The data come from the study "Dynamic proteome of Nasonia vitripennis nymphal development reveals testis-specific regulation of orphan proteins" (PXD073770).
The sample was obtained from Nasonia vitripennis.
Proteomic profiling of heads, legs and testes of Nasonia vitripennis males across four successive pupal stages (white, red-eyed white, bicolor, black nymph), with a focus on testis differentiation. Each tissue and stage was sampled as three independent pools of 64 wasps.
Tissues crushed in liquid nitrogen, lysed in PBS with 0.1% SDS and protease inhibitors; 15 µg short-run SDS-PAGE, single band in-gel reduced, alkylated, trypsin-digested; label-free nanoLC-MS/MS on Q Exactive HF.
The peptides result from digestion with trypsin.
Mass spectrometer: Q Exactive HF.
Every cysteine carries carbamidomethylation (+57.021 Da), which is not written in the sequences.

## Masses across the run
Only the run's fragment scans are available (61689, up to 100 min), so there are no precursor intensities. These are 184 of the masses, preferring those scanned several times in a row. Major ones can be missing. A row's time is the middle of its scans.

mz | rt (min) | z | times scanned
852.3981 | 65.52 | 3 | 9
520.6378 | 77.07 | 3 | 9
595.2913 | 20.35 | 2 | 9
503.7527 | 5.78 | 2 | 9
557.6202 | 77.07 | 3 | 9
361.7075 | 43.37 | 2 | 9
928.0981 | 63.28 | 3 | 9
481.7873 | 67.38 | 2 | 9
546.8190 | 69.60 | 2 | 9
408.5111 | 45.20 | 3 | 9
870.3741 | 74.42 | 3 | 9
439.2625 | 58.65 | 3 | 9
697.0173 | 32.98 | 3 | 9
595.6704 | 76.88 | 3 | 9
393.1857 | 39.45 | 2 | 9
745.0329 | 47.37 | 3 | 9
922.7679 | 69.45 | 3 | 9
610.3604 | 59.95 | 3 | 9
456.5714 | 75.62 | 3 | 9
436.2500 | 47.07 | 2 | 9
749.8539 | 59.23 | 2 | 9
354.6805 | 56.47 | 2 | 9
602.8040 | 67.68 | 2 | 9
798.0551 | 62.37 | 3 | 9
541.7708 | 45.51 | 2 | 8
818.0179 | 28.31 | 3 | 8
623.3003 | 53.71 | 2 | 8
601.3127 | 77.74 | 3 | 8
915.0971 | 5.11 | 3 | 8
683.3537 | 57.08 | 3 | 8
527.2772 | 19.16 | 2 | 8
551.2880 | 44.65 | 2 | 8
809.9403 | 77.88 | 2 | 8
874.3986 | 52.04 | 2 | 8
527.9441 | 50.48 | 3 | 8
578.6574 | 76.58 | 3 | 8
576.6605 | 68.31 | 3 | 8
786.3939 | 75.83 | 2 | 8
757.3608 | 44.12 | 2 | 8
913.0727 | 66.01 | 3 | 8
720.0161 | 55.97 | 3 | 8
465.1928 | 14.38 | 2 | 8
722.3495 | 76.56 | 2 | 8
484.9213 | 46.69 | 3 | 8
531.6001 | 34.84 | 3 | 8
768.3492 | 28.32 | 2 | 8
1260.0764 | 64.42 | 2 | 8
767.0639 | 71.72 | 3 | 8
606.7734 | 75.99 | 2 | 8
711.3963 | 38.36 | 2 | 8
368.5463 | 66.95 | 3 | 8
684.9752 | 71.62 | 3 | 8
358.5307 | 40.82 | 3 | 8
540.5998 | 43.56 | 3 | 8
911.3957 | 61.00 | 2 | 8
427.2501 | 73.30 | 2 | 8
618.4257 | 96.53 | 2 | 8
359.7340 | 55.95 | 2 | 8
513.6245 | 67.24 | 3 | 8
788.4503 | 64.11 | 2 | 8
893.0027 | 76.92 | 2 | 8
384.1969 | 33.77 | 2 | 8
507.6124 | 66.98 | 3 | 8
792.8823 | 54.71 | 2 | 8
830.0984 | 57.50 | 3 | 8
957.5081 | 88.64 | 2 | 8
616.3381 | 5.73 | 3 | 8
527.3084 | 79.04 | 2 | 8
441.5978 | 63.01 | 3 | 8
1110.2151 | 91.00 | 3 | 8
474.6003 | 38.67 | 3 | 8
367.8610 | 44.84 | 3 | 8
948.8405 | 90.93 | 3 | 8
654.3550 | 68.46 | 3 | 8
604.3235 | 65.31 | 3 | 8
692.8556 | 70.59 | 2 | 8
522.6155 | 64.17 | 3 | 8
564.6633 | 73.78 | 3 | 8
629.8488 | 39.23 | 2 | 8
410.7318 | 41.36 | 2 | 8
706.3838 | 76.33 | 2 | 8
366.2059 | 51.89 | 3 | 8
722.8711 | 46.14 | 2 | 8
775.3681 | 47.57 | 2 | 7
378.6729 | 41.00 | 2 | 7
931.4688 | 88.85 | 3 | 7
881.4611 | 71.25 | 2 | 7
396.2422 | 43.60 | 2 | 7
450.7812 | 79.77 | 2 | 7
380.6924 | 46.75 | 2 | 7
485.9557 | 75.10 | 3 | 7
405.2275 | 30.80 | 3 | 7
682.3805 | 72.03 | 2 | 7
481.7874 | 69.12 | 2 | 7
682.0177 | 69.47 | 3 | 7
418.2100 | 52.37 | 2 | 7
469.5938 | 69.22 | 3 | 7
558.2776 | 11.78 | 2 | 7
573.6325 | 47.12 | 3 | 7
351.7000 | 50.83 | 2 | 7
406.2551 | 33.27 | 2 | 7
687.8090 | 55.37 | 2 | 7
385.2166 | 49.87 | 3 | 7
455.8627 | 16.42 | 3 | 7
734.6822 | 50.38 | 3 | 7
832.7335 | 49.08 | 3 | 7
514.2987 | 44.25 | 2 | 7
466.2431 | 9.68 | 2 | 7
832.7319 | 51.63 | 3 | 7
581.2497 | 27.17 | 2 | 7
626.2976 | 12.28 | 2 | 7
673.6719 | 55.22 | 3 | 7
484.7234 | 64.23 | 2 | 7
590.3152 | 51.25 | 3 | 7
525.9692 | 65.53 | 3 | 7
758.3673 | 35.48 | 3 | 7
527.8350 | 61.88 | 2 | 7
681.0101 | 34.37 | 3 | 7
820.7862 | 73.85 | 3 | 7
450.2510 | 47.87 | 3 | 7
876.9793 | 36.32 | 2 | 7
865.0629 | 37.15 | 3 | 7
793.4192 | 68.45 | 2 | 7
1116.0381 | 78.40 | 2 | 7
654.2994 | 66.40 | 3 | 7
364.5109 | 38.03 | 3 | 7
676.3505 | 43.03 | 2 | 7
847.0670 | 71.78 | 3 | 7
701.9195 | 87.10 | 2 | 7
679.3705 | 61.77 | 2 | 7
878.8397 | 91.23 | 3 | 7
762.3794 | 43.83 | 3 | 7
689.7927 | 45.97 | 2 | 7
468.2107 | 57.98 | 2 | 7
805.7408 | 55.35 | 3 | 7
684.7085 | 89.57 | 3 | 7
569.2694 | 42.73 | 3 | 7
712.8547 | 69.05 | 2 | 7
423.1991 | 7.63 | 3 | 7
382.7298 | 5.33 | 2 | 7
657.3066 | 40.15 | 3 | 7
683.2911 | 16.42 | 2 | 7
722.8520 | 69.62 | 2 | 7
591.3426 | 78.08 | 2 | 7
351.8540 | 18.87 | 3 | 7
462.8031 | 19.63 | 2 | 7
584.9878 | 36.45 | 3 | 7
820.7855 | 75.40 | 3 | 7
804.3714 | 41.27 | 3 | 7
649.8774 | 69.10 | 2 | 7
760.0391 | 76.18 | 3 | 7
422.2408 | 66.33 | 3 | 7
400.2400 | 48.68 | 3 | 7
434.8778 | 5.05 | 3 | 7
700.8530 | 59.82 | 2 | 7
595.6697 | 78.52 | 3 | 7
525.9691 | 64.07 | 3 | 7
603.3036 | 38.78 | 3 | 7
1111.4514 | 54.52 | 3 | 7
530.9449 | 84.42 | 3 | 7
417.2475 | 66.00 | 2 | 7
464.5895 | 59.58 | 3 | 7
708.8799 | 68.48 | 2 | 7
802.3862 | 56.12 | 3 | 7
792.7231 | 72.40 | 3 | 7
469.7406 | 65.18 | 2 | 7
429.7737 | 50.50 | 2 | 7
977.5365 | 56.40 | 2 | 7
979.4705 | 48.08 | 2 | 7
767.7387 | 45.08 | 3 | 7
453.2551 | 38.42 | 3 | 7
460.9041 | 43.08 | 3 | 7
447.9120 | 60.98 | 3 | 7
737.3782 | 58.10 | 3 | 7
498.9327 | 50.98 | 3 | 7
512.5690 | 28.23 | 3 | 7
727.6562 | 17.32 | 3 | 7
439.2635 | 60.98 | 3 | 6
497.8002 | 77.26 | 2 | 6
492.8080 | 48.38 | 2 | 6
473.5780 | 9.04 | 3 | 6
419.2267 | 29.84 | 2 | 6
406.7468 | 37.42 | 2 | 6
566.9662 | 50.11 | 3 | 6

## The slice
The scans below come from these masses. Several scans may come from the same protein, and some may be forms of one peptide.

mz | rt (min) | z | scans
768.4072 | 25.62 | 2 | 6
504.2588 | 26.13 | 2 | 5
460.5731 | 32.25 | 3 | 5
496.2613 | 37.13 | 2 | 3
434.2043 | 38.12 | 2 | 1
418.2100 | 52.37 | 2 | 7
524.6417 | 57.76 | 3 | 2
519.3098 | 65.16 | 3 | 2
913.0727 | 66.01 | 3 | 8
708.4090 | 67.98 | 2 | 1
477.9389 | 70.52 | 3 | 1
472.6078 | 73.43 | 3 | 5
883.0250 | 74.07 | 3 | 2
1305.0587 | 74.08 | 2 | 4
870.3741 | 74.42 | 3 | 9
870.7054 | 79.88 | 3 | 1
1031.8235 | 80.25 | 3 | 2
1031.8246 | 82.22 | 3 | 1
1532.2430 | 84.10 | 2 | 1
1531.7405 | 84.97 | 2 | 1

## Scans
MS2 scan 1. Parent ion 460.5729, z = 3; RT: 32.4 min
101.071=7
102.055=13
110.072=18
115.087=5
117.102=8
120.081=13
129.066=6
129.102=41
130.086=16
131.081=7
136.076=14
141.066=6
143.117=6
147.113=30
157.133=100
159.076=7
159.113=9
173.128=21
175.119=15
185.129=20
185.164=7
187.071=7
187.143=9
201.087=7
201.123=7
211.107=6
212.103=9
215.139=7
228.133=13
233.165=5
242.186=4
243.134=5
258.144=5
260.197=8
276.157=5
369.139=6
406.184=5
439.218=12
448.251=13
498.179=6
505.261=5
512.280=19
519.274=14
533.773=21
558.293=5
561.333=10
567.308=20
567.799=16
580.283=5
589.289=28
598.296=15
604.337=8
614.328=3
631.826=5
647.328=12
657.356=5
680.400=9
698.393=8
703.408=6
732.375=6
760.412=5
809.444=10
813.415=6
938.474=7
Ions assigned:
y1 +K: 147.113
y2 +E: 276.157
y3 +Y: 439.218
y4 +K: 567.308
y5 +L: 680.400
y6 +E: 809.444
y7 +E: 938.474
y8^2+ +A: 505.261
y9^2+ +G: 533.773
y10^2+ +E: 598.296
b2 +AI: 185.129
y1-H2O: 129.102
y1-NH3: 130.086
y2-H2O: 258.144
y3-H2O^2+: 211.107
y10-H2O^2+: 589.289
a2: 157.133
int. GA-CO: 101.071
int. GA: 129.066
int. EG-CO: 159.076
int. EG: 187.071
int. AE: 201.087
int. IE-CO: 215.139
int. LK: 242.186
int. IE: 243.134
imm(E): 102.055
imm(Y): 136.076
Potential peptides:
- AIEGAEELKYEK [near certain]
Protein: Uncharacterized protein (100118565, A0A7M6UW47)
Another precursor seems to contribute: VQQPIDHISVSR, 3+, precursor 460.25. Ions: y1 175.119, b2 228.133, y4 448.251, y5 561.333, y6 698.393, y7 813.415

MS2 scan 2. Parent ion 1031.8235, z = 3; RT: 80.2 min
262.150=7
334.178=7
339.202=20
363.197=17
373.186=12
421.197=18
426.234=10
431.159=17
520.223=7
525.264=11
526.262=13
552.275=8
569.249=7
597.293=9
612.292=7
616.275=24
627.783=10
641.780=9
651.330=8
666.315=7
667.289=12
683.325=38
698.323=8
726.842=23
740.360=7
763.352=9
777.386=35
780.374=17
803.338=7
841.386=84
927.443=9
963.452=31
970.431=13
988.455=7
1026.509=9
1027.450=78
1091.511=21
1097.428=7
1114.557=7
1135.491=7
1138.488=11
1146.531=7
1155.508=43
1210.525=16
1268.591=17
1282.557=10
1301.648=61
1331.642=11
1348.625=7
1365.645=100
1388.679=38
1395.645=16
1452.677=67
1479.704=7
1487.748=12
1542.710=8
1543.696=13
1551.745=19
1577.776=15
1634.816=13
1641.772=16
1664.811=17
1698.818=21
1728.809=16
Ions assigned:
y2 +SR: 262.150
y3 +T: 363.197
y4 +Y: 526.262
y5 +A: 597.293
y7 +PM[Oxidation]: 841.386
y7^2+: 421.197
y8 +E: 970.431
y9 +G: 1027.450
y10 +Q: 1155.508
y11 +I: 1268.591
y12 +P: 1365.645
y12^2+: 683.325
y13 +S: 1452.677
y13^2+: 726.842
y14 +V: 1551.745
y15 +F: 1698.818
b10: 1135.491
b11 +F: 1282.557
b11^2+: 641.780
b12 +I: 1395.645
b12^2+: 698.323
b13 +F: 1542.710
b14 +V: 1641.772
b15 +S: 1728.809
y7-CH4SO: 777.386
y9-CH4SO: 963.452
y10-CH4SO: 1091.511
y10-NH3: 1138.488
y10-H2O^2+: 569.249
y12-CH4SO: 1301.648
y12-NH3: 1348.625
y12-CH4SO^2+: 651.330
y13-CH4SO: 1388.679
y14-CH4SO: 1487.748
y15-CH4SO: 1634.816
b13-NH3^2+: 763.352
int. FVS: 334.178
int. PIQ: 339.202
int. PFQ: 373.186
int. SPIQ: 426.234
int. GEPM[Oxidation]: 431.159
int. PIQGE: 525.264
Potential peptides:
- GKPEGMPFQM[Dioxidation]FIFVSPIQGEPM[Oxidation]AYTSR [toss-up]
- GKPEGM[Dioxidation]PFQMFIFVSPIQGEPM[Oxidation]AYTSR [toss-up]
Protein: Uncharacterized protein (100118565, A0A7M6UW47)

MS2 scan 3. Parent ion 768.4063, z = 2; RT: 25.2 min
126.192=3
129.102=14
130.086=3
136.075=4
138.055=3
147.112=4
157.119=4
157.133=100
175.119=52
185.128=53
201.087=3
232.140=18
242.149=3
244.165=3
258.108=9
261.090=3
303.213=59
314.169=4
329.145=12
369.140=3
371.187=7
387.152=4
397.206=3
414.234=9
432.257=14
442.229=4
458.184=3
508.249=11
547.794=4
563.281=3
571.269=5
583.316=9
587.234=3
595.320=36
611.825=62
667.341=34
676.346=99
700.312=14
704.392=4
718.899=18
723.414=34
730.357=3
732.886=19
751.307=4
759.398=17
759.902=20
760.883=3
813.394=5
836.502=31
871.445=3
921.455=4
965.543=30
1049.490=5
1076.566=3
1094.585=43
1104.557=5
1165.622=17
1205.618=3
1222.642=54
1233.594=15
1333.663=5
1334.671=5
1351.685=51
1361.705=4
Compared with scan 1, this peptide measures about 156.10 Da heavier. Recurring here: that scan's b2. Shifted by that mass: that scan's y1 to 303.213 (y2 here), y2 to 432.257 (y3 here), y3 to 595.320 (y4 here), y4 to 723.414 (y5 here), y5 to 836.502 (y6 here).
Ions assigned:
y1 +R: 175.119
y2 +K: 303.213
y3 +E: 432.257
y4 +Y: 595.320
y5 +K: 723.414
y6 +L: 836.502
y7 +E: 965.543
y8 +E: 1094.585
y8^2+: 547.794
y9 +A: 1165.622
y9^2+: 583.316
y10 +G: 1222.642
y10^2+: 611.825
y11 +E: 1351.685
y11^2+: 676.346
y12^2+ +I: 732.886
b2 +AI: 185.128
b3 +E: 314.169
b4 +G: 371.187
b5 +A: 442.229
b6 +E: 571.269
b7 +E: 700.312
b8 +L: 813.394
b10 +KY: 1104.557
b11 +E: 1233.594
b12 +K: 1361.705
y8-H2O: 1076.566
y10-NH3: 1205.618
y11-H2O: 1333.663
y11-NH3: 1334.671
y11-H2O^2+: 667.341
a2: 157.133
a5: 414.234
prec-H2O^2+: 759.398
prec-NH3^2+: 759.902
int. AE: 201.087
int. EGA: 258.108
int. EGAE: 387.152
imm(Y): 136.075
Potential peptides:
- AIEGAEELKYEKR [near certain]
Protein: Uncharacterized protein (100118565, A0A7M6UW47)

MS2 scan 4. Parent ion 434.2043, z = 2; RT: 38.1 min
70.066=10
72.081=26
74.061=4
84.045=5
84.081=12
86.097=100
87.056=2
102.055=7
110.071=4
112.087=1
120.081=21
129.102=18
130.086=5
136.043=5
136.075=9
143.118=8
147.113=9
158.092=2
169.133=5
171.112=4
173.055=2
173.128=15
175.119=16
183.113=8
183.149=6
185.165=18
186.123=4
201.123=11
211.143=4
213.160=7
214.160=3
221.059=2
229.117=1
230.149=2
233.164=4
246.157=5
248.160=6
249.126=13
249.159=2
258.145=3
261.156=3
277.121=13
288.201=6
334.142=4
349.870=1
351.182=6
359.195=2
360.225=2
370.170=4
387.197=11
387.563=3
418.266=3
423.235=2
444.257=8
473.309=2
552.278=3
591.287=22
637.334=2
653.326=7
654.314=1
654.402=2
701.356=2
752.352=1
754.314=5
Ions assigned:
y1 +R: 175.119
y3 +PD: 387.197
y5 +GF: 591.287
y6 +M[Dioxidation]: 754.314
b2 +LM[Dioxidation]: 277.121
b3 +G: 334.142
y1-NH3: 158.092
y3-NH3: 370.170
a2: 249.126
int. M[Dioxidation]G: 221.059
imm(P): 70.066
imm(L/I): 86.097
imm(R-NH3): 112.087
imm(F): 120.081
Potential peptides:
- LM[Dioxidation]GFPDR [very likely]
Protein: Uncharacterized protein (100118565, A0A7M6UW47)

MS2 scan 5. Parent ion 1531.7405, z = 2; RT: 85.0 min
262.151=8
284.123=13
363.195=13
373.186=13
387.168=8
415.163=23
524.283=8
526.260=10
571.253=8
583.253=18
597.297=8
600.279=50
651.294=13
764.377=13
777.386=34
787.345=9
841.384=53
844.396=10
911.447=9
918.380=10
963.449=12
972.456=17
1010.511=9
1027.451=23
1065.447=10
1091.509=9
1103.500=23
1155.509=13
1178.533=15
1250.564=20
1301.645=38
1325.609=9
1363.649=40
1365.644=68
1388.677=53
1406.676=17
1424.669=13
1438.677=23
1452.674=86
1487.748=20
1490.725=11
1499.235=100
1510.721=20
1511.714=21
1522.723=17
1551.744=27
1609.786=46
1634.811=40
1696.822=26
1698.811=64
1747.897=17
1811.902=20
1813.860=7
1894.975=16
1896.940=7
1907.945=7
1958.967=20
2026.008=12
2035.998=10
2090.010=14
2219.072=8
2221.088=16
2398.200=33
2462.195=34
Ions assigned:
y2 +SR: 262.151
y3 +T: 363.195
y4 +Y: 526.260
y5 +A: 597.297
y7 +PM[Oxidation]: 841.384
y9 +GE: 1027.451
y10 +Q: 1155.509
y12 +PI: 1365.644
y13 +S: 1452.674
y14 +V: 1551.744
y15 +F: 1698.811
y16 +I: 1811.902
y17 +F: 1958.967
y18 +M: 2090.010
y21 +PFQ: 2462.195
y25^2+: 1438.677
b6: 600.279
b8 +PF: 844.396
b9 +Q: 972.456
b10 +M: 1103.500
b11 +F: 1250.564
b12 +I: 1363.649
b13 +F: 1510.721
b14 +V: 1609.786
b15 +S: 1696.822
b20: 2221.088
y7-CH4SO: 777.386
y9-CH4SO: 963.449
y10-CH4SO: 1091.509
y12-CH4SO: 1301.645
y13-CH4SO: 1388.677
y14-CH4SO: 1487.748
y15-CH4SO: 1634.811
y16-CH4SO: 1747.897
y17-CH4SO: 1894.975
y18-CH4SO: 2026.008
y21-CH4SO: 2398.200
y25-CH4SO^2+: 1406.676
b6-NH3: 583.253
prec-CH4SO^2+: 1499.235
prec-NH3^2+: 1522.723
int. PEG: 284.123
int. PFQ: 373.186
int. PEGM: 415.163
int. PFQMF: 651.294
int. PFQMFI: 764.377
b13 M+1: 1511.714
Potential peptides:
- GKPEGMPFQMFIFVSPIQGEPM[Oxidation]AYTSR as its M+1 isotope [near certain]
Protein: Uncharacterized protein (100118565, A0A7M6UW47)

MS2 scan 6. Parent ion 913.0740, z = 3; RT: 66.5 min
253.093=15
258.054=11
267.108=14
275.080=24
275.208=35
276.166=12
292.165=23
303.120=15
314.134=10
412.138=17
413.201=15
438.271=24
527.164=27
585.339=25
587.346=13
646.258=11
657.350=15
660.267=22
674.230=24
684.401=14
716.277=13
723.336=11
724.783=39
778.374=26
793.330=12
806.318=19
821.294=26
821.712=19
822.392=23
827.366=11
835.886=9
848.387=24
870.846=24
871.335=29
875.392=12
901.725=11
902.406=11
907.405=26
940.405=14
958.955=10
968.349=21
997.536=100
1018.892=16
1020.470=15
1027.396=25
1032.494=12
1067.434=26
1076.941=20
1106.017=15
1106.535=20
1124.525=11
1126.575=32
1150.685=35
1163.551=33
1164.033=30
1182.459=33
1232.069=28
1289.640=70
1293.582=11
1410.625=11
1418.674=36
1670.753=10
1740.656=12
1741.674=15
Ions assigned:
y2 +KK: 275.208
y3 +Y: 438.271
y4 +F: 585.339
y5 +V: 684.401
y8 +PSE: 997.536
y9 +E: 1126.575
y10 +Y: 1289.640
y11 +E: 1418.674
y12^2+ +H: 778.374
y13 +D: 1670.753
y13^2+: 835.886
y15^2+ +FV: 958.955
y16^2+ +F: 1032.494
y17^2+ +F: 1106.017
y18^2+ +D: 1163.551
y19^2+ +H: 1232.069
y19^3+: 821.712
b2 +NC: 275.080
b3 +H: 412.138
b4 +D: 527.164
b5 +F: 674.230
b6 +F: 821.294
b8 +FV: 1067.434
b9 +D: 1182.459
b10^2+ +H: 660.267
b11^2+ +E: 724.783
b12^2+ +Y: 806.318
b13 +E: 1740.656
b13^2+: 870.846
b16^2+ +PSE: 1027.396
b17^2+ +V: 1076.941
y13-NH3^2+: 827.366
b2-NH3: 258.054
b11-NH3^2+: 716.277
b16-NH3^2+: 1018.892
prec-NH3^3+: 907.405
int. HD: 253.093
int. HE: 267.108
int. YK: 292.165
int. EPS: 314.134
int. PSEV: 413.201
int. PSEVFY: 723.336
Potential peptides:
- NCHDFFFVDHEYEPSEVFYKK [near certain]
Protein: Uncharacterized protein (100118565, A0A7M6UW47)

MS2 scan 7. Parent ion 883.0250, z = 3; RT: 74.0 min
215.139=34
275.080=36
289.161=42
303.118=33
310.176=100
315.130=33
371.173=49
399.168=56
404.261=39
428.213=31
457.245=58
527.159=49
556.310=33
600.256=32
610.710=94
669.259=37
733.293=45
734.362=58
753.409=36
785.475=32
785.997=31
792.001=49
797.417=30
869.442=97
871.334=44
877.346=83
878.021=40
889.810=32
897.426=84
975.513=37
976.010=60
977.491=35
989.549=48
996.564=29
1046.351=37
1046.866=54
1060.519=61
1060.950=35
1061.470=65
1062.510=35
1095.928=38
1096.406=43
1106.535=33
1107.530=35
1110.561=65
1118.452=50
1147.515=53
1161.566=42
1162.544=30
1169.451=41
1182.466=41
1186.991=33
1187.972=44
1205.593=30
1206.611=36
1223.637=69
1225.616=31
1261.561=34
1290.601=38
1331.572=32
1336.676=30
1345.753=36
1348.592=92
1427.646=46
Relative to scan 6, the neutral mass is about 90.15 Da lighter. Recurring here: scan 6's b2 and b4. Moved by the same mass, divided by the ion's charge: that scan's y17^2+ to 1060.950 (y16^2+ here), y19^2+ to 1186.991 (y18^2+ here).
Ions assigned:
y2 +YK: 310.176
y3 +F: 457.245
y4 +V: 556.310
y7 +PSE: 869.442
y9 +YE: 1161.566
y10 +E: 1290.601
y11 +H: 1427.646
y16^2+: 1060.950
y17^2+ +D: 1118.452
y18^2+ +H: 1186.991
b2 +NC: 275.080
b4 +HD: 527.159
b9^2+: 610.710
b13^2+: 889.810
b17^2+: 1095.928
b18^2+ +F: 1169.451
prec-NH3^3+: 877.346
Potential peptides:
- NCHDFFFVDHEYEPSEVFYK and a calcium ion in place of two protons (+37.947 Da), position not fixed by the fragments [very likely]
Protein: Uncharacterized protein (100118565, A0A7M6UW47)

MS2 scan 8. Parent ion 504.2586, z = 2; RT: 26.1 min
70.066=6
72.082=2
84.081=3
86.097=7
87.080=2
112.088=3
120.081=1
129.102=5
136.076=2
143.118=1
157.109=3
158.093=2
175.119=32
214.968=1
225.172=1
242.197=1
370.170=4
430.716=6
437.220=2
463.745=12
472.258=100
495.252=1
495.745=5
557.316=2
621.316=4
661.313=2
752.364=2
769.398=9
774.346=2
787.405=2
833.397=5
Ions assigned:
y1 +R: 175.119
b5: 621.316
b7 +PD: 833.397
y1-H2O: 157.109
y1-NH3: 158.093
y3-NH3: 370.170
y7-CH4SO: 787.405
b5-CH4SO: 557.316
b7-CH4SO: 769.398
a2: 242.197
prec-CH4SO^2+: 472.258
prec-H2O^2+: 495.252
prec-NH3^2+: 495.745
imm(P): 70.066
imm(L/I): 86.097
imm(R-NH3): 112.088
imm(F): 120.081
Potential peptides:
- RLM[Oxidation]GFPDR [very likely]
Protein: Uncharacterized protein (100118565, A0A7M6UW47)

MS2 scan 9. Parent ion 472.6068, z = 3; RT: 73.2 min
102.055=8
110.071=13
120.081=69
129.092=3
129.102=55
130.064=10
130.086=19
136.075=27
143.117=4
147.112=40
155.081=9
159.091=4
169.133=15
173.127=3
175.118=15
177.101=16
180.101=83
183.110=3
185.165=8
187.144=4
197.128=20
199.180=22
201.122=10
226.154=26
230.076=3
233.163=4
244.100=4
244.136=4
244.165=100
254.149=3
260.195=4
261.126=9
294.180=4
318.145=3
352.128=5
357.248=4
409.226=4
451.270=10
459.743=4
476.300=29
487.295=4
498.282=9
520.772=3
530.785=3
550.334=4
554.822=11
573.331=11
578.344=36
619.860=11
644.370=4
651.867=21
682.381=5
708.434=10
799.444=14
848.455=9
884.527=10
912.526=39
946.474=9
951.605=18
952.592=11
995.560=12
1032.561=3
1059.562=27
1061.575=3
Ions assigned:
y1 +K: 147.112
y2 +P: 244.165
y3 +L: 357.248
y8^2+: 476.300
y10^2+ +GF: 578.344
y11^2+ +M[Oxidation]: 651.867
b2 +LM[Oxidation]: 261.126
b3 +G: 318.145
b8: 946.474
b9 +L: 1059.562
y1-H2O: 129.102
y1-NH3: 130.086
y2-H2O: 226.154
y11-CH4SO^2+: 619.860
b2-CH4SO: 197.128
b3-CH4SO: 254.149
b9-CH4SO: 995.560
prec-CH4SO^3+: 451.270
int. PDRLLL: 708.434
imm(F): 120.081
Potential peptides:
- LM[Oxidation]GFPDRLLLPK [near certain]
Protein: Uncharacterized protein (100118565, A0A7M6UW47)

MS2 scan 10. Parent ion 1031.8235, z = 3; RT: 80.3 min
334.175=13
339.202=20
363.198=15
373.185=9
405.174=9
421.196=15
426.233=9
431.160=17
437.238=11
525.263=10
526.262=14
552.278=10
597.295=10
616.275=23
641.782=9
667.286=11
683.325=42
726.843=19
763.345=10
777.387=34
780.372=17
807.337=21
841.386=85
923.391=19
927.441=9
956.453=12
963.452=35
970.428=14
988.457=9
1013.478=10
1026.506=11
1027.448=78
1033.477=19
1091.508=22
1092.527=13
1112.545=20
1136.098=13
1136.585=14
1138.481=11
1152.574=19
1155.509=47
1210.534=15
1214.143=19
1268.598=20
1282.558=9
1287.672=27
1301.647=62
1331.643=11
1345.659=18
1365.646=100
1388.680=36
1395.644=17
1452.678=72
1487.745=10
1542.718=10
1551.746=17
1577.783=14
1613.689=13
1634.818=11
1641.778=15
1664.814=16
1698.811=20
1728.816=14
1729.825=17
Ions assigned:
y3 +TSR: 363.198
y4 +Y: 526.262
y5 +A: 597.295
y7 +PM[Oxidation]: 841.386
y7^2+: 421.196
y8 +E: 970.428
y9 +G: 1027.448
y10 +Q: 1155.509
y11 +I: 1268.598
y12 +P: 1365.646
y12^2+: 683.325
y13 +S: 1452.678
y13^2+: 726.843
y14 +V: 1551.746
y15 +F: 1698.811
b11: 1282.558
b11^2+: 641.782
b12 +I: 1395.644
b13 +F: 1542.718
b14 +V: 1641.778
b15 +S: 1728.816
y7-CH4SO: 777.387
y9-CH4SO: 963.452
y10-CH4SO: 1091.508
y10-NH3: 1138.481
y12-CH4SO: 1301.647
y13-CH4SO: 1388.680
y14-CH4SO: 1487.745
y15-CH4SO: 1634.818
b13-NH3^2+: 763.345
int. FVS: 334.175
int. PIQ: 339.202
int. PFQ: 373.185
int. SPIQ: 426.233
int. GEPM[Oxidation]: 431.160
int. PIQGE: 525.263
b15 M+1: 1729.825
Potential peptides:
- GKPEGMPFQM[Dioxidation]FIFVSPIQGEPM[Oxidation]AYTSR [toss-up]
- GKPEGM[Dioxidation]PFQMFIFVSPIQGEPM[Oxidation]AYTSR [long shot]
Protein: Uncharacterized protein (100118565, A0A7M6UW47)

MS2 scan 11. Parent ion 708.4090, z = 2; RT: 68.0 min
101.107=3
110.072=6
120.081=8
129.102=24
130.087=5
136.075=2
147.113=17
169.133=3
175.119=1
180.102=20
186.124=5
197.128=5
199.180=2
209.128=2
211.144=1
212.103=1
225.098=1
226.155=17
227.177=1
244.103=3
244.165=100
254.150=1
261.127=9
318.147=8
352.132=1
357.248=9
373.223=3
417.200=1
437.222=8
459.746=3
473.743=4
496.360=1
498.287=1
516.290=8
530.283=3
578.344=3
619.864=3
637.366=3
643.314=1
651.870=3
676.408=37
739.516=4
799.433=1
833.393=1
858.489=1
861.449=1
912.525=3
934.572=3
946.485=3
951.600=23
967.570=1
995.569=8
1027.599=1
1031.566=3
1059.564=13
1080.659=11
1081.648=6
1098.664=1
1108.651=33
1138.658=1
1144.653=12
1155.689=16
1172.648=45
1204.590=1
The same neutral mass as scan 9, in a different charge state, but 5 min earlier. Shared peaks include that scan's b3, b8, b9, y1, y2, y3, y10^2+ and y11^2+.
Ions assigned:
y1 +K: 147.113
y2 +P: 244.165
y3 +L: 357.248
y6 +RLL: 739.516
y8 +PD: 951.600
y9 +F: 1098.664
y10 +G: 1155.689
y10^2+: 578.344
y11^2+ +M[Oxidation]: 651.870
b2 +LM[Oxidation]: 261.127
b3 +G: 318.147
b7: 833.393
b7^2+: 417.200
b8 +L: 946.485
b8^2+: 473.743
b9 +L: 1059.564
b9^2+: 530.283
b10 +L: 1172.648
y1-H2O: 129.102
y1-NH3: 130.087
y2-H2O: 226.155
y8-NH3: 934.572
y9-H2O: 1080.659
y9-NH3: 1081.648
y10-NH3: 1138.658
y11-CH4SO^2+: 619.864
b2-CH4SO: 197.128
b3-CH4SO: 254.150
b9-CH4SO: 995.569
b10-CH4SO: 1108.651
a9: 1031.566
a10: 1144.653
prec-CH4SO^2+: 676.408
int. LL-CO: 199.180
int. LP: 211.144
int. LL: 227.177
int. M[Oxidation]GF: 352.132
int. RLLL: 496.360
imm(K): 101.107
imm(F): 120.081
Potential peptides:
- LM[Oxidation]GFPDRLLLPK [near certain]
Protein: Uncharacterized protein (100118565, A0A7M6UW47)

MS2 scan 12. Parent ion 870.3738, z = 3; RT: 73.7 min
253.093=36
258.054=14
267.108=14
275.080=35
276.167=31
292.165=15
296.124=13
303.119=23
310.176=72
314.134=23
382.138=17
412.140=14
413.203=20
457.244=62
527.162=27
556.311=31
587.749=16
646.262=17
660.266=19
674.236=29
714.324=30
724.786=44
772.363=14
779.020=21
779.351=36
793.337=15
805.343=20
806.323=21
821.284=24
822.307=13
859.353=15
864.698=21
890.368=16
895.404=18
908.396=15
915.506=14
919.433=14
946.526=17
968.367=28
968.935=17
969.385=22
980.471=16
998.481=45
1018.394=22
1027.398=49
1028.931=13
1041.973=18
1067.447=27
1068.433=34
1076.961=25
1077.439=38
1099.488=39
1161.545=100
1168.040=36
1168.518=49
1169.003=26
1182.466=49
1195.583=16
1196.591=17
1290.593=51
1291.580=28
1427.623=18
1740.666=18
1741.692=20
Against scan 7, the neutral mass is about 37.95 Da lighter. The peaks in common include that scan's b2, b4, y2, y3, y4, y9, y10 and y11. Shifted by that mass, divided by the ion's charge: that scan's y16^2+ to 1041.973, y17^2+ to 1099.488.
Ions assigned:
y2 +YK: 310.176
y3 +F: 457.244
y4 +V: 556.311
y8: 998.481
y9 +Y: 1161.545
y10 +E: 1290.593
y11 +H: 1427.623
y11^2+: 714.324
y16^2+: 1041.973
y17^2+ +D: 1099.488
b2 +NC: 275.080
b3 +H: 412.140
b4 +D: 527.162
b5 +F: 674.236
b7 +FF: 968.367
b8 +V: 1067.447
b9 +D: 1182.466
b10^2+ +H: 660.266
b11^2+ +E: 724.786
b12^2+ +Y: 806.323
b13 +E: 1740.666
b16^2+ +PSE: 1027.398
y2-H2O: 292.165
y8-H2O: 980.471
b2-NH3: 258.054
b16-H2O^2+: 1018.394
b17-NH3^2+: 1068.433
prec-NH3^3+: 864.698
int. HD: 253.093
int. HE: 267.108
int. EPS-H2O: 296.124
int. EPS: 314.134
int. DHE: 382.138
int. PSEV: 413.203
Potential peptides:
- NCHDFFFVDHEYEPSEVFYK [near certain]
Protein: Uncharacterized protein (100118565, A0A7M6UW47)

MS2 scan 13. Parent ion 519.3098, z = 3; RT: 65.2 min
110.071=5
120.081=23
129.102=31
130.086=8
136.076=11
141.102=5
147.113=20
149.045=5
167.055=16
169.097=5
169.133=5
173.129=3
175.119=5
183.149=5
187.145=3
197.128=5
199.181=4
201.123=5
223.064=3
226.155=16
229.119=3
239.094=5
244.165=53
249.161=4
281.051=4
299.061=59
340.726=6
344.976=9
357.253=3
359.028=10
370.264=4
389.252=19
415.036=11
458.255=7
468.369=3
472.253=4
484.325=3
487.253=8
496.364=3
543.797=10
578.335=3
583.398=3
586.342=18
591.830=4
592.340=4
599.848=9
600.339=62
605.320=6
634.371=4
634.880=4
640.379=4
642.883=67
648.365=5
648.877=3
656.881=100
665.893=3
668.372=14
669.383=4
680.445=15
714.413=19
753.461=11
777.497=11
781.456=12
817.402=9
Relative to scan 11, this peptide measures about 140.10 Da heavier. The peaks in common include scan 11's y1, y2 and y3. Shifted by that mass, divided by the ion's charge: scan 11's b3 to 458.255 (b4 here), b7^2+ to 487.253 (b8^2+ here), b8^2+ to 543.797 (b9^2+ here), b9^2+ to 600.339 (b10^2+ here).
Ions assigned:
y1 +K: 147.113
y2 +P: 244.165
y3 +L: 357.253
y6^2+ +RLL: 370.264
b4: 458.255
b5 +F: 605.320
b7 +PD: 817.402
b8^2+ +R: 487.253
b9^2+ +L: 543.797
b10^2+ +L: 600.339
b11^2+ +L: 656.881
y1-H2O: 129.102
y1-NH3: 130.086
y2-H2O: 226.155
b10-NH3^2+: 591.830
b11-NH3^2+: 648.365
int. RLLL: 496.364
imm(F): 120.081
Potential peptides:
- RLMGFPDRLLLPK [near certain]
Protein: Uncharacterized protein (100118565, A0A7M6UW47)

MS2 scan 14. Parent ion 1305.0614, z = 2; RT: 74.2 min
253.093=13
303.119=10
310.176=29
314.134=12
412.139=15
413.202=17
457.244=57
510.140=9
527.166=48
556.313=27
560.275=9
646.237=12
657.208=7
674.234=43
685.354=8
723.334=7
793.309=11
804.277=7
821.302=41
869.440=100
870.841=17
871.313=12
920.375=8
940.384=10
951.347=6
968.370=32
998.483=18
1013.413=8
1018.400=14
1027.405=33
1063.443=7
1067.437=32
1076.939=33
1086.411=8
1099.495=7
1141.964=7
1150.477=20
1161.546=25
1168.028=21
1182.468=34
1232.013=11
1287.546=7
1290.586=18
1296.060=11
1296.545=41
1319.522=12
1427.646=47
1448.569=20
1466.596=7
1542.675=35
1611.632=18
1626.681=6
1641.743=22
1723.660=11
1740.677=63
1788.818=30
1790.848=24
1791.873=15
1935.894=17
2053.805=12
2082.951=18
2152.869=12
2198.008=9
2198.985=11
The same neutral mass as scan 12, in a different charge state and at about the same time. The peaks in common include that scan's y2, y3, y4, y8, y9, y10, y11 and y17^2+.
Ions assigned:
y2 +YK: 310.176
y3 +F: 457.244
y4 +V: 556.313
y5 +E: 685.354
y7 +PS: 869.440
y8 +E: 998.483
y9 +Y: 1161.546
y10 +E: 1290.586
y11 +H: 1427.646
y12 +D: 1542.675
y13 +V: 1641.743
y14 +F: 1788.818
y15 +F: 1935.894
y16 +F: 2082.951
y17^2+ +D: 1099.495
y18^2+ +H: 1168.028
b3 +NCH: 412.139
b4 +D: 527.166
b5 +F: 674.234
b6 +F: 821.302
b7 +F: 968.370
b8 +V: 1067.437
b9 +D: 1182.468
b10 +H: 1319.522
b11 +E: 1448.569
b12 +Y: 1611.632
b13 +E: 1740.677
b13^2+: 870.841
b16 +PSE: 2053.805
b16^2+: 1027.405
b17 +V: 2152.869
b17^2+: 1076.939
b18^2+ +F: 1150.477
b19^2+ +Y: 1232.013
b4-NH3: 510.140
b5-NH3: 657.208
b6-NH3: 804.277
b7-NH3: 951.347
b13-NH3: 1723.660
b16-H2O^2+: 1018.400
b18-NH3^2+: 1141.964
a5: 646.237
a6: 793.309
a7: 940.384
prec-H2O^2+: 1296.060
prec-NH3^2+: 1296.545
int. HD: 253.093
int. EPS: 314.134
int. PSEV: 413.202
int. PSEVF: 560.275
int. PSEVFY: 723.334
Potential peptides:
- NCHDFFFVDHEYEPSEVFYK [near certain]
Protein: Uncharacterized protein (100118565, A0A7M6UW47)

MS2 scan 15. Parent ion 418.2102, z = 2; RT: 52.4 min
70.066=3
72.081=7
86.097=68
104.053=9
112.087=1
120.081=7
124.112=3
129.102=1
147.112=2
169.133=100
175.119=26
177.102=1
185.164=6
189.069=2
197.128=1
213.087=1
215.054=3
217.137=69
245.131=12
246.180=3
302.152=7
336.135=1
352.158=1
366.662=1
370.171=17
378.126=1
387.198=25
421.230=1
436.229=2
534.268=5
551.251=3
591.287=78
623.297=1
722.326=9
Relative to scan 4, this peptide measures about 31.99 Da lighter. Recurring here: that scan's y1, y3 and y5. Shifted by that mass: scan 4's b2 to 245.131, b3 to 302.152, y6 to 722.326.
Ions assigned:
y1 +R: 175.119
y3 +PD: 387.198
y4 +F: 534.268
y5 +G: 591.287
y6 +M: 722.326
b2 +LM: 245.131
b3 +G: 302.152
y3-NH3: 370.171
a2: 217.137
int. MG: 189.069
int. PD: 213.087
int. MGF: 336.135
imm(P): 70.066
imm(L/I): 86.097
imm(M): 104.053
imm(R-NH3): 112.087
imm(F): 120.081
Potential peptides:
- LMGFPDR [near certain]
Protein: Uncharacterized protein (100118565, A0A7M6UW47)

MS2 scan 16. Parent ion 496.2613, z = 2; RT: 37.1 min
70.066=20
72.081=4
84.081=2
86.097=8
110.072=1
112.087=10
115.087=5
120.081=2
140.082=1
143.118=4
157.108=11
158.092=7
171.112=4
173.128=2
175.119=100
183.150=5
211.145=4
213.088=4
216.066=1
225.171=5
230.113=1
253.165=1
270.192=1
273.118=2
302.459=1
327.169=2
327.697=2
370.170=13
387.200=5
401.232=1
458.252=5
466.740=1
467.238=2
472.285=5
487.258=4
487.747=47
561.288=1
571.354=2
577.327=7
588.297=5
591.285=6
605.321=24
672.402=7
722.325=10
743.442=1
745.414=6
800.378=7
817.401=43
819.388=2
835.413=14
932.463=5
Against scan 8, the neutral mass is about 15.99 Da lighter. Shared peaks include that scan's y1. Moved by the same mass: scan 8's b5 to 605.321, b7 to 817.401.
Ions assigned:
y1 +R: 175.119
y3 +PD: 387.200
y5 +GF: 591.285
y6 +M: 722.325
y7 +L: 835.413
b2 +RL: 270.192
b3 +M: 401.232
b4 +G: 458.252
b5 +F: 605.321
b7 +PD: 817.401
y1-H2O: 157.108
y1-NH3: 158.092
y2-NH3: 273.118
y3-NH3: 370.170
b2-NH3: 253.165
b5-NH3: 588.297
b7-NH3: 800.378
a5: 577.327
prec-H2O^2+: 487.258
prec-NH3^2+: 487.747
int. PD: 213.088
imm(P): 70.066
imm(L/I): 86.097
imm(R-NH3): 112.087
imm(F): 120.081
Potential peptides:
- RLMGFPDR [near certain]
Protein: Uncharacterized protein (100118565, A0A7M6UW47)

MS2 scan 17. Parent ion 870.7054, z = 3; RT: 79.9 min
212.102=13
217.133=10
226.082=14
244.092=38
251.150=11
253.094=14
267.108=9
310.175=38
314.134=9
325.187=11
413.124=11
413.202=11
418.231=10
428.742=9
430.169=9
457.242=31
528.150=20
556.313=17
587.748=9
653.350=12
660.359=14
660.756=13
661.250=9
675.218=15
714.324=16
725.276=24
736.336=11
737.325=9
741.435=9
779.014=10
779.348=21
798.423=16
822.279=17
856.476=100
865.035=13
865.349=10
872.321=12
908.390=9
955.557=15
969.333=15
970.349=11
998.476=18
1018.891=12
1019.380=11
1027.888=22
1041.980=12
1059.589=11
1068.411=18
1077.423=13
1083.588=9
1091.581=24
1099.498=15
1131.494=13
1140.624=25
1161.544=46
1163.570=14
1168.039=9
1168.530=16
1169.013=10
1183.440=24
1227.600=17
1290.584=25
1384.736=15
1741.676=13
Compared with scan 14, this peptide measures about 0.99 Da heavier. Shared peaks include scan 14's y2, y3, y4, y8, y9, y10, y17^2+ and y18^2+. Moved by the same mass: scan 14's b3 to 413.124, b4 to 528.150, b5 to 675.218, b6 to 822.279, b8 to 1068.411.
Ions assigned:
y2 +YK: 310.175
y3 +F: 457.242
y4 +V: 556.313
y8: 998.476
y9 +Y: 1161.544
y10 +E: 1290.584
y11^2+ +H: 714.324
y16^2+: 1041.980
y17^2+ +D: 1099.498
y18^2+ +H: 1168.039
y18^3+: 779.014
b3 +N[Deamidated]CH: 413.124
b4 +D: 528.150
b5 +F: 675.218
b6 +F: 822.279
b8 +FV: 1068.411
b9 +D: 1183.440
b10^2+ +H: 660.756
b11^2+ +E: 725.276
b13 +YE: 1741.676
b16^2+ +PSE: 1027.888
b17^2+ +V: 1077.423
b16-H2O^2+: 1018.891
b16-NH3^2+: 1019.380
prec-NH3^3+: 865.035
int. HD: 253.094
int. HE: 267.108
int. EPS: 314.134
int. PSEV: 413.202
int. HEY: 430.169
y18^3+ M+1: 779.348
Potential peptides:
- N[Deamidated]CHDFFFVDHEYEPSEVFYK [near certain]
Protein: Uncharacterized protein (100118565, A0A7M6UW47)

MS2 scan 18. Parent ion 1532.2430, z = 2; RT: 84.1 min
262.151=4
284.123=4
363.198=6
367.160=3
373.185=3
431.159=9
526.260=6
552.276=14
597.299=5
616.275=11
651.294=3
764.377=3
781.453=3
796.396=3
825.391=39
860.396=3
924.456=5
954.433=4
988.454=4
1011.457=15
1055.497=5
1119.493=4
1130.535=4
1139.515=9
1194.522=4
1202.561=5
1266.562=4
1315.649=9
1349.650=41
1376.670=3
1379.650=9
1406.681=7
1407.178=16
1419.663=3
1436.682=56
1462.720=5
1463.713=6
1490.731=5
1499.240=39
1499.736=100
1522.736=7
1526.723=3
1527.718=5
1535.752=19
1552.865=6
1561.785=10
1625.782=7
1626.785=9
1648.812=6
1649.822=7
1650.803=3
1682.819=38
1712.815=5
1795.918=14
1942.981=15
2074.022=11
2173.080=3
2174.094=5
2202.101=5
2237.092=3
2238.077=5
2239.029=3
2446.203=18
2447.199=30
Ions assigned:
y2 +SR: 262.151
y3 +T: 363.198
y4 +Y: 526.260
y5 +A: 597.299
y7 +PM: 825.391
y8 +E: 954.433
y9 +G: 1011.457
y10 +Q: 1139.515
y12 +PI: 1349.650
y13 +S: 1436.682
y14 +V: 1535.752
y15 +F: 1682.819
y16 +I: 1795.918
y17 +F: 1942.981
y18 +M: 2074.022
y21 +PFQ: 2446.203
b6: 616.275
b8 +PF: 860.396
b9 +Q: 988.454
b10 +M: 1119.493
b11 +F: 1266.562
b12 +I: 1379.650
b13 +F: 1526.723
b14 +V: 1625.782
b15 +S: 1712.815
b20: 2237.092
y13-NH3: 1419.663
b6-CH4SO: 552.276
b8-CH4SO: 796.396
b9-CH4SO: 924.456
b10-CH4SO: 1055.497
b11-CH4SO: 1202.561
b12-CH4SO: 1315.649
b13-CH4SO: 1462.720
b14-CH4SO: 1561.785
b15-CH4SO: 1648.812
b20-CH4SO: 2173.080
prec-CH4SO^2+: 1499.240
int. PEG: 284.123
int. PFQ: 373.185
int. PEGM[Oxidation]: 431.159
int. PFQMF: 651.294
int. PFQMFI: 764.377
b13-CH4SO M+1: 1463.713
prec-CH4SO^2+ M+1: 1499.736
b13 M+1: 1527.718
b14 M+1: 1626.785
b15-CH4SO M+1: 1649.822
b20-CH4SO M+1: 2174.094
b20 M+1: 2238.077
y21 M+1: 2447.199
Potential peptides:
- GKPEGM[Oxidation]PFQMFIFVSPIQGEPMAYTSR as its M+2 isotope [near certain]
Protein: Uncharacterized protein (100118565, A0A7M6UW47)

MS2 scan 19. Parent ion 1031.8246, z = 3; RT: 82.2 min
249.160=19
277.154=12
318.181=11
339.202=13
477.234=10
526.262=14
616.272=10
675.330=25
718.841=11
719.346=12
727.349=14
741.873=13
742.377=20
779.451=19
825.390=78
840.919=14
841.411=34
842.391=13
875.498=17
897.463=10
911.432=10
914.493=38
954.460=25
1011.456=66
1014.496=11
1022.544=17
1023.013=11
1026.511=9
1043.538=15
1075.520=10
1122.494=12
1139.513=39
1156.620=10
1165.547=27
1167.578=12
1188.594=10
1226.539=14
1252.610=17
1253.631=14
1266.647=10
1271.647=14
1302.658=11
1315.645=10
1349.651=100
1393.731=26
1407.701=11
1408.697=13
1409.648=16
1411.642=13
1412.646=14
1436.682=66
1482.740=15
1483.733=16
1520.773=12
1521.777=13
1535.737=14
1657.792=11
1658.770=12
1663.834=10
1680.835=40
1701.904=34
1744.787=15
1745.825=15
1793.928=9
Ions assigned:
y4: 526.262
y7 +PMA: 825.390
y9 +GE: 1011.456
y10 +Q: 1139.513
y11 +I: 1252.610
y12 +P: 1349.651
y12^2+: 675.330
y13 +S: 1436.682
y13^2+: 718.841
y14 +V: 1535.737
b6: 616.272
b12: 1411.642
b14 +FV: 1657.792
b15 +S: 1744.787
y10-NH3: 1122.494
b8-H2O: 842.391
int. PIQ: 339.202
y13^2+ M+1: 719.346
b12 M+1: 1412.646
Potential peptides:
- GKPEGM[Oxidation]PFQM[Dioxidation]FIFVSPIQGEPMAYTSR [toss-up]
Protein: Uncharacterized protein (100118565, A0A7M6UW47), if the peptide is right

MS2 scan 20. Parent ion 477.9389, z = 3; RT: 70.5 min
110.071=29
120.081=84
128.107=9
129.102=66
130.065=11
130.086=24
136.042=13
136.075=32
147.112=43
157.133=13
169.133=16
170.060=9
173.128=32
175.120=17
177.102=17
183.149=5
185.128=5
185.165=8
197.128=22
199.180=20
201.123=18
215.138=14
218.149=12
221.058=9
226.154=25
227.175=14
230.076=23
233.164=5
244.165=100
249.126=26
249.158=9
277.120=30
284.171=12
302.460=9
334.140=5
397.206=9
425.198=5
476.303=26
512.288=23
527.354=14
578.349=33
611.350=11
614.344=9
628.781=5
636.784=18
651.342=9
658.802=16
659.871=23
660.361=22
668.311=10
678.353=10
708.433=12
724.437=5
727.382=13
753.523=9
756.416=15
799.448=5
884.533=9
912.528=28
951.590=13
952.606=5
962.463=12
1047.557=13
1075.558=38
Relative to scan 4, this peptide measures about 564.40 Da heavier. Shared peaks include scan 4's b2 and b3. Shifted by that mass: scan 4's y3 to 951.590 (y8 here).
Ions assigned:
y1 +K: 147.112
y2 +P: 244.165
y8: 951.590
y8^2+: 476.303
y10^2+ +GF: 578.349
y11^2+ +M[Dioxidation]: 659.871
b2 +LM[Dioxidation]: 277.120
b3 +G: 334.140
b7^2+: 425.198
b8 +L: 962.463
b9 +L: 1075.558
y1-H2O: 129.102
y1-NH3: 130.086
y2-H2O: 226.154
y11-NH3^2+: 651.342
a2: 249.126
a9: 1047.557
imm(F): 120.081
Potential peptides:
- LM[Dioxidation]GFPDRLLLPK [very likely]
Protein: Uncharacterized protein (100118565, A0A7M6UW47)

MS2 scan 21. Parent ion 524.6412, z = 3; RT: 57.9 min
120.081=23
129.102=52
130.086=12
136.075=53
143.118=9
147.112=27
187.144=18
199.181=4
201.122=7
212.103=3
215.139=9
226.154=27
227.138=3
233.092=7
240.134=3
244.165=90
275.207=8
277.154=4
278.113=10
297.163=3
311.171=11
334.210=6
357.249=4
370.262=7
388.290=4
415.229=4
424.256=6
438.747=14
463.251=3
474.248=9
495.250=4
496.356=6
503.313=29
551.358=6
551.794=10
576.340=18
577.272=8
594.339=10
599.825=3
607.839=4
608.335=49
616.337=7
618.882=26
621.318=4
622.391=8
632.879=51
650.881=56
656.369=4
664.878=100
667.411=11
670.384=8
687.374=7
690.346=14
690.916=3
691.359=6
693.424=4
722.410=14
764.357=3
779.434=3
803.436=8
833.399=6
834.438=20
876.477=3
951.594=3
Against scan 13, this peptide measures about 15.99 Da heavier. The peaks in common include that scan's y1, y2, y3 and y6^2+. Moved by the same mass, divided by the ion's charge: that scan's b4 to 474.248, b5 to 621.318, b7 to 833.399, b8^2+ to 495.250, b9^2+ to 551.794.
Ions assigned:
y1 +K: 147.112
y2 +P: 244.165
y3 +L: 357.249
y6^2+ +RLL: 370.262
y8 +PD: 951.594
b4: 474.248
b5 +F: 621.318
b7 +PD: 833.399
b8^2+ +R: 495.250
b9^2+ +L: 551.794
b10^2+ +L: 608.335
b11^2+ +L: 664.878
y1-H2O: 129.102
y1-NH3: 130.086
y2-H2O: 226.154
y2-NH3: 227.138
b10-NH3^2+: 599.825
b11-NH3^2+: 656.369
int. RLLL: 496.356
imm(F): 120.081
Potential peptides:
- RLM[Oxidation]GFPDRLLLPK [near certain]
Protein: Uncharacterized protein (100118565, A0A7M6UW47)

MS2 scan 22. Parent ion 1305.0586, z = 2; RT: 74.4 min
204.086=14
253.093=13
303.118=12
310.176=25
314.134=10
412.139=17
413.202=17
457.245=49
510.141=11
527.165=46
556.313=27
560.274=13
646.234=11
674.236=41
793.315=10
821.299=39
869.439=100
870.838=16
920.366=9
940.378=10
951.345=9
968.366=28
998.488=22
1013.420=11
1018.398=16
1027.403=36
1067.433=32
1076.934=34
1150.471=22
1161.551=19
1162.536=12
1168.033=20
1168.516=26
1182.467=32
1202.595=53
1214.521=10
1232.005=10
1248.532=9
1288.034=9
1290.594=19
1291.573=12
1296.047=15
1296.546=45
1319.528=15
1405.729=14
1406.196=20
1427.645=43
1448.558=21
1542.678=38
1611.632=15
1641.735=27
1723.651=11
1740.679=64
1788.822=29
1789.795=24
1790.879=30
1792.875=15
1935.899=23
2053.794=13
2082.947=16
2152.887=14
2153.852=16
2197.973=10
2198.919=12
Same neutral mass as scan 12, at another charge. Shared peaks include scan 12's b16^2+, y2, y3, y4, y8, y9, y10 and y11.
Ions assigned:
y2 +YK: 310.176
y3 +F: 457.245
y4 +V: 556.313
y7 +PSE: 869.439
y8 +E: 998.488
y9 +Y: 1161.551
y10 +E: 1290.594
y11 +H: 1427.645
y12 +D: 1542.678
y13 +V: 1641.735
y14 +F: 1788.822
y15 +F: 1935.899
y16 +F: 2082.947
y17 +D: 2197.973
y18^2+ +H: 1168.033
b3 +NCH: 412.139
b4 +D: 527.165
b5 +F: 674.236
b6 +F: 821.299
b7 +F: 968.366
b8 +V: 1067.433
b9 +D: 1182.467
b10 +H: 1319.528
b11 +E: 1448.558
b12 +Y: 1611.632
b13 +E: 1740.679
b13^2+: 870.838
b16 +PSE: 2053.794
b16^2+: 1027.403
b17 +V: 2152.887
b17^2+: 1076.934
b18^2+ +F: 1150.471
b19^2+ +Y: 1232.005
b4-NH3: 510.141
b7-NH3: 951.345
b13-NH3: 1723.651
b16-H2O^2+: 1018.398
a7: 940.378
prec-H2O^2+: 1296.047
prec-NH3^2+: 1296.546
int. HD: 253.093
int. EPS: 314.134
int. PSEV: 413.202
int. PSEVF: 560.274
Potential peptides:
- NCHDFFFVDHEYEPSEVFYK [near certain]
Protein: Uncharacterized protein (100118565, A0A7M6UW47)

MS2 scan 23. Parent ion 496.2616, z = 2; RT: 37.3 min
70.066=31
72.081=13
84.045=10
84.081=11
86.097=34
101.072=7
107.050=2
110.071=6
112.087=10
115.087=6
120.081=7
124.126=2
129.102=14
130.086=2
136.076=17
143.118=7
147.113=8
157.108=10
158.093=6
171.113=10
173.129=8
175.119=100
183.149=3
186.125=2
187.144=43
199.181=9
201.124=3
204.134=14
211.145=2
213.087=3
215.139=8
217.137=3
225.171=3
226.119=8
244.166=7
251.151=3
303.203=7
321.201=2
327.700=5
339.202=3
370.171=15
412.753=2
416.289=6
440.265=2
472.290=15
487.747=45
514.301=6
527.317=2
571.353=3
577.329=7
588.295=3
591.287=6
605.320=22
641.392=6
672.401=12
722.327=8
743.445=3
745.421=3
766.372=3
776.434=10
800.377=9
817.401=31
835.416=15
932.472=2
The same precursor as scan 16 and at about the same time. Shared peaks include scan 16's b5, b7, y1, y5, y6 and y7.
Ions assigned:
y1 +R: 175.119
y5: 591.287
y6 +M: 722.327
y7 +L: 835.416
b5: 605.320
b7 +PD: 817.401
y1-H2O: 157.108
y1-NH3: 158.093
y3-NH3: 370.171
b5-NH3: 588.295
b7-NH3: 800.377
a5: 577.329
prec-NH3^2+: 487.747
int. PD: 213.087
imm(P): 70.066
imm(L/I): 86.097
imm(R-NH3): 112.087
imm(F): 120.081
Potential peptides:
- RLMGFPDR [near certain]
Protein: Uncharacterized protein (100118565, A0A7M6UW47)

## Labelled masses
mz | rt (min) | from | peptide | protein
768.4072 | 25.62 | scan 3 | AIEGAEELKYEKR | Uncharacterized protein (A0A7M6UW47)
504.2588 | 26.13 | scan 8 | RLM[Oxidation]GFPDR | Uncharacterized protein (A0A7M6UW47)
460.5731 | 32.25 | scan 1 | AIEGAEELKYEK | Uncharacterized protein (A0A7M6UW47)
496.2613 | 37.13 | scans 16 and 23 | RLMGFPDR | Uncharacterized protein (A0A7M6UW47)
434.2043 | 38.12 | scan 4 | LM[Dioxidation]GFPDR | Uncharacterized protein (A0A7M6UW47)
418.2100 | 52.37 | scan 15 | LMGFPDR | Uncharacterized protein (A0A7M6UW47)
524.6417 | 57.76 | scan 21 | RLM[Oxidation]GFPDRLLLPK | Uncharacterized protein (A0A7M6UW47)
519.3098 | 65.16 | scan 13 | RLMGFPDRLLLPK | Uncharacterized protein (A0A7M6UW47)
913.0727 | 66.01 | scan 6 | NCHDFFFVDHEYEPSEVFYKK | Uncharacterized protein (A0A7M6UW47)
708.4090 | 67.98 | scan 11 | LM[Oxidation]GFPDRLLLPK | Uncharacterized protein (A0A7M6UW47)
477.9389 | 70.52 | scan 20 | LM[Dioxidation]GFPDRLLLPK | Uncharacterized protein (A0A7M6UW47)
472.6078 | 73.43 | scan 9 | LM[Oxidation]GFPDRLLLPK | Uncharacterized protein (A0A7M6UW47)
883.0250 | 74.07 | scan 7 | NCHDFFFVDHEYEPSEVFYK plus a calcium ion in place of two protons (+37.947 Da), site not determined | Uncharacterized protein (A0A7M6UW47)
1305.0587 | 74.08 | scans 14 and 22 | NCHDFFFVDHEYEPSEVFYK | Uncharacterized protein (A0A7M6UW47)
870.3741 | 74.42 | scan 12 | NCHDFFFVDHEYEPSEVFYK | Uncharacterized protein (A0A7M6UW47)
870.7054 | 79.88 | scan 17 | N[Deamidated]CHDFFFVDHEYEPSEVFYK | Uncharacterized protein (A0A7M6UW47)
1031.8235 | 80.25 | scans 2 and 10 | GKPEGMPFQM[Dioxidation]FIFVSPIQGEPM[Oxidation]AYTSR (site uncertain) | Uncharacterized protein (A0A7M6UW47)
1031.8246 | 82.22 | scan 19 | GKPEGM[Oxidation]PFQM[Dioxidation]FIFVSPIQGEPMAYTSR (only a guess) | Uncharacterized protein (A0A7M6UW47), if the peptide is right
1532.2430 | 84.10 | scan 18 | GKPEGM[Oxidation]PFQMFIFVSPIQGEPMAYTSR as its M+2 isotope | Uncharacterized protein (A0A7M6UW47)
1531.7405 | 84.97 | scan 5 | GKPEGMPFQMFIFVSPIQGEPM[Oxidation]AYTSR as its M+1 isotope | Uncharacterized protein (A0A7M6UW47)

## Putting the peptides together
- Scans 1, 2, 3, 4, 5, 6, 7, 8, 9, 10, 11, 12, 13, 14, 15, 16, 17, 18, 20, 21, 22 and 23: 9 peptides of Uncharacterized protein (100118565, A0A7M6UW47). These scans cover residues 559-579 and 583-634 of its 683 residues. Scan 19 may belong here too.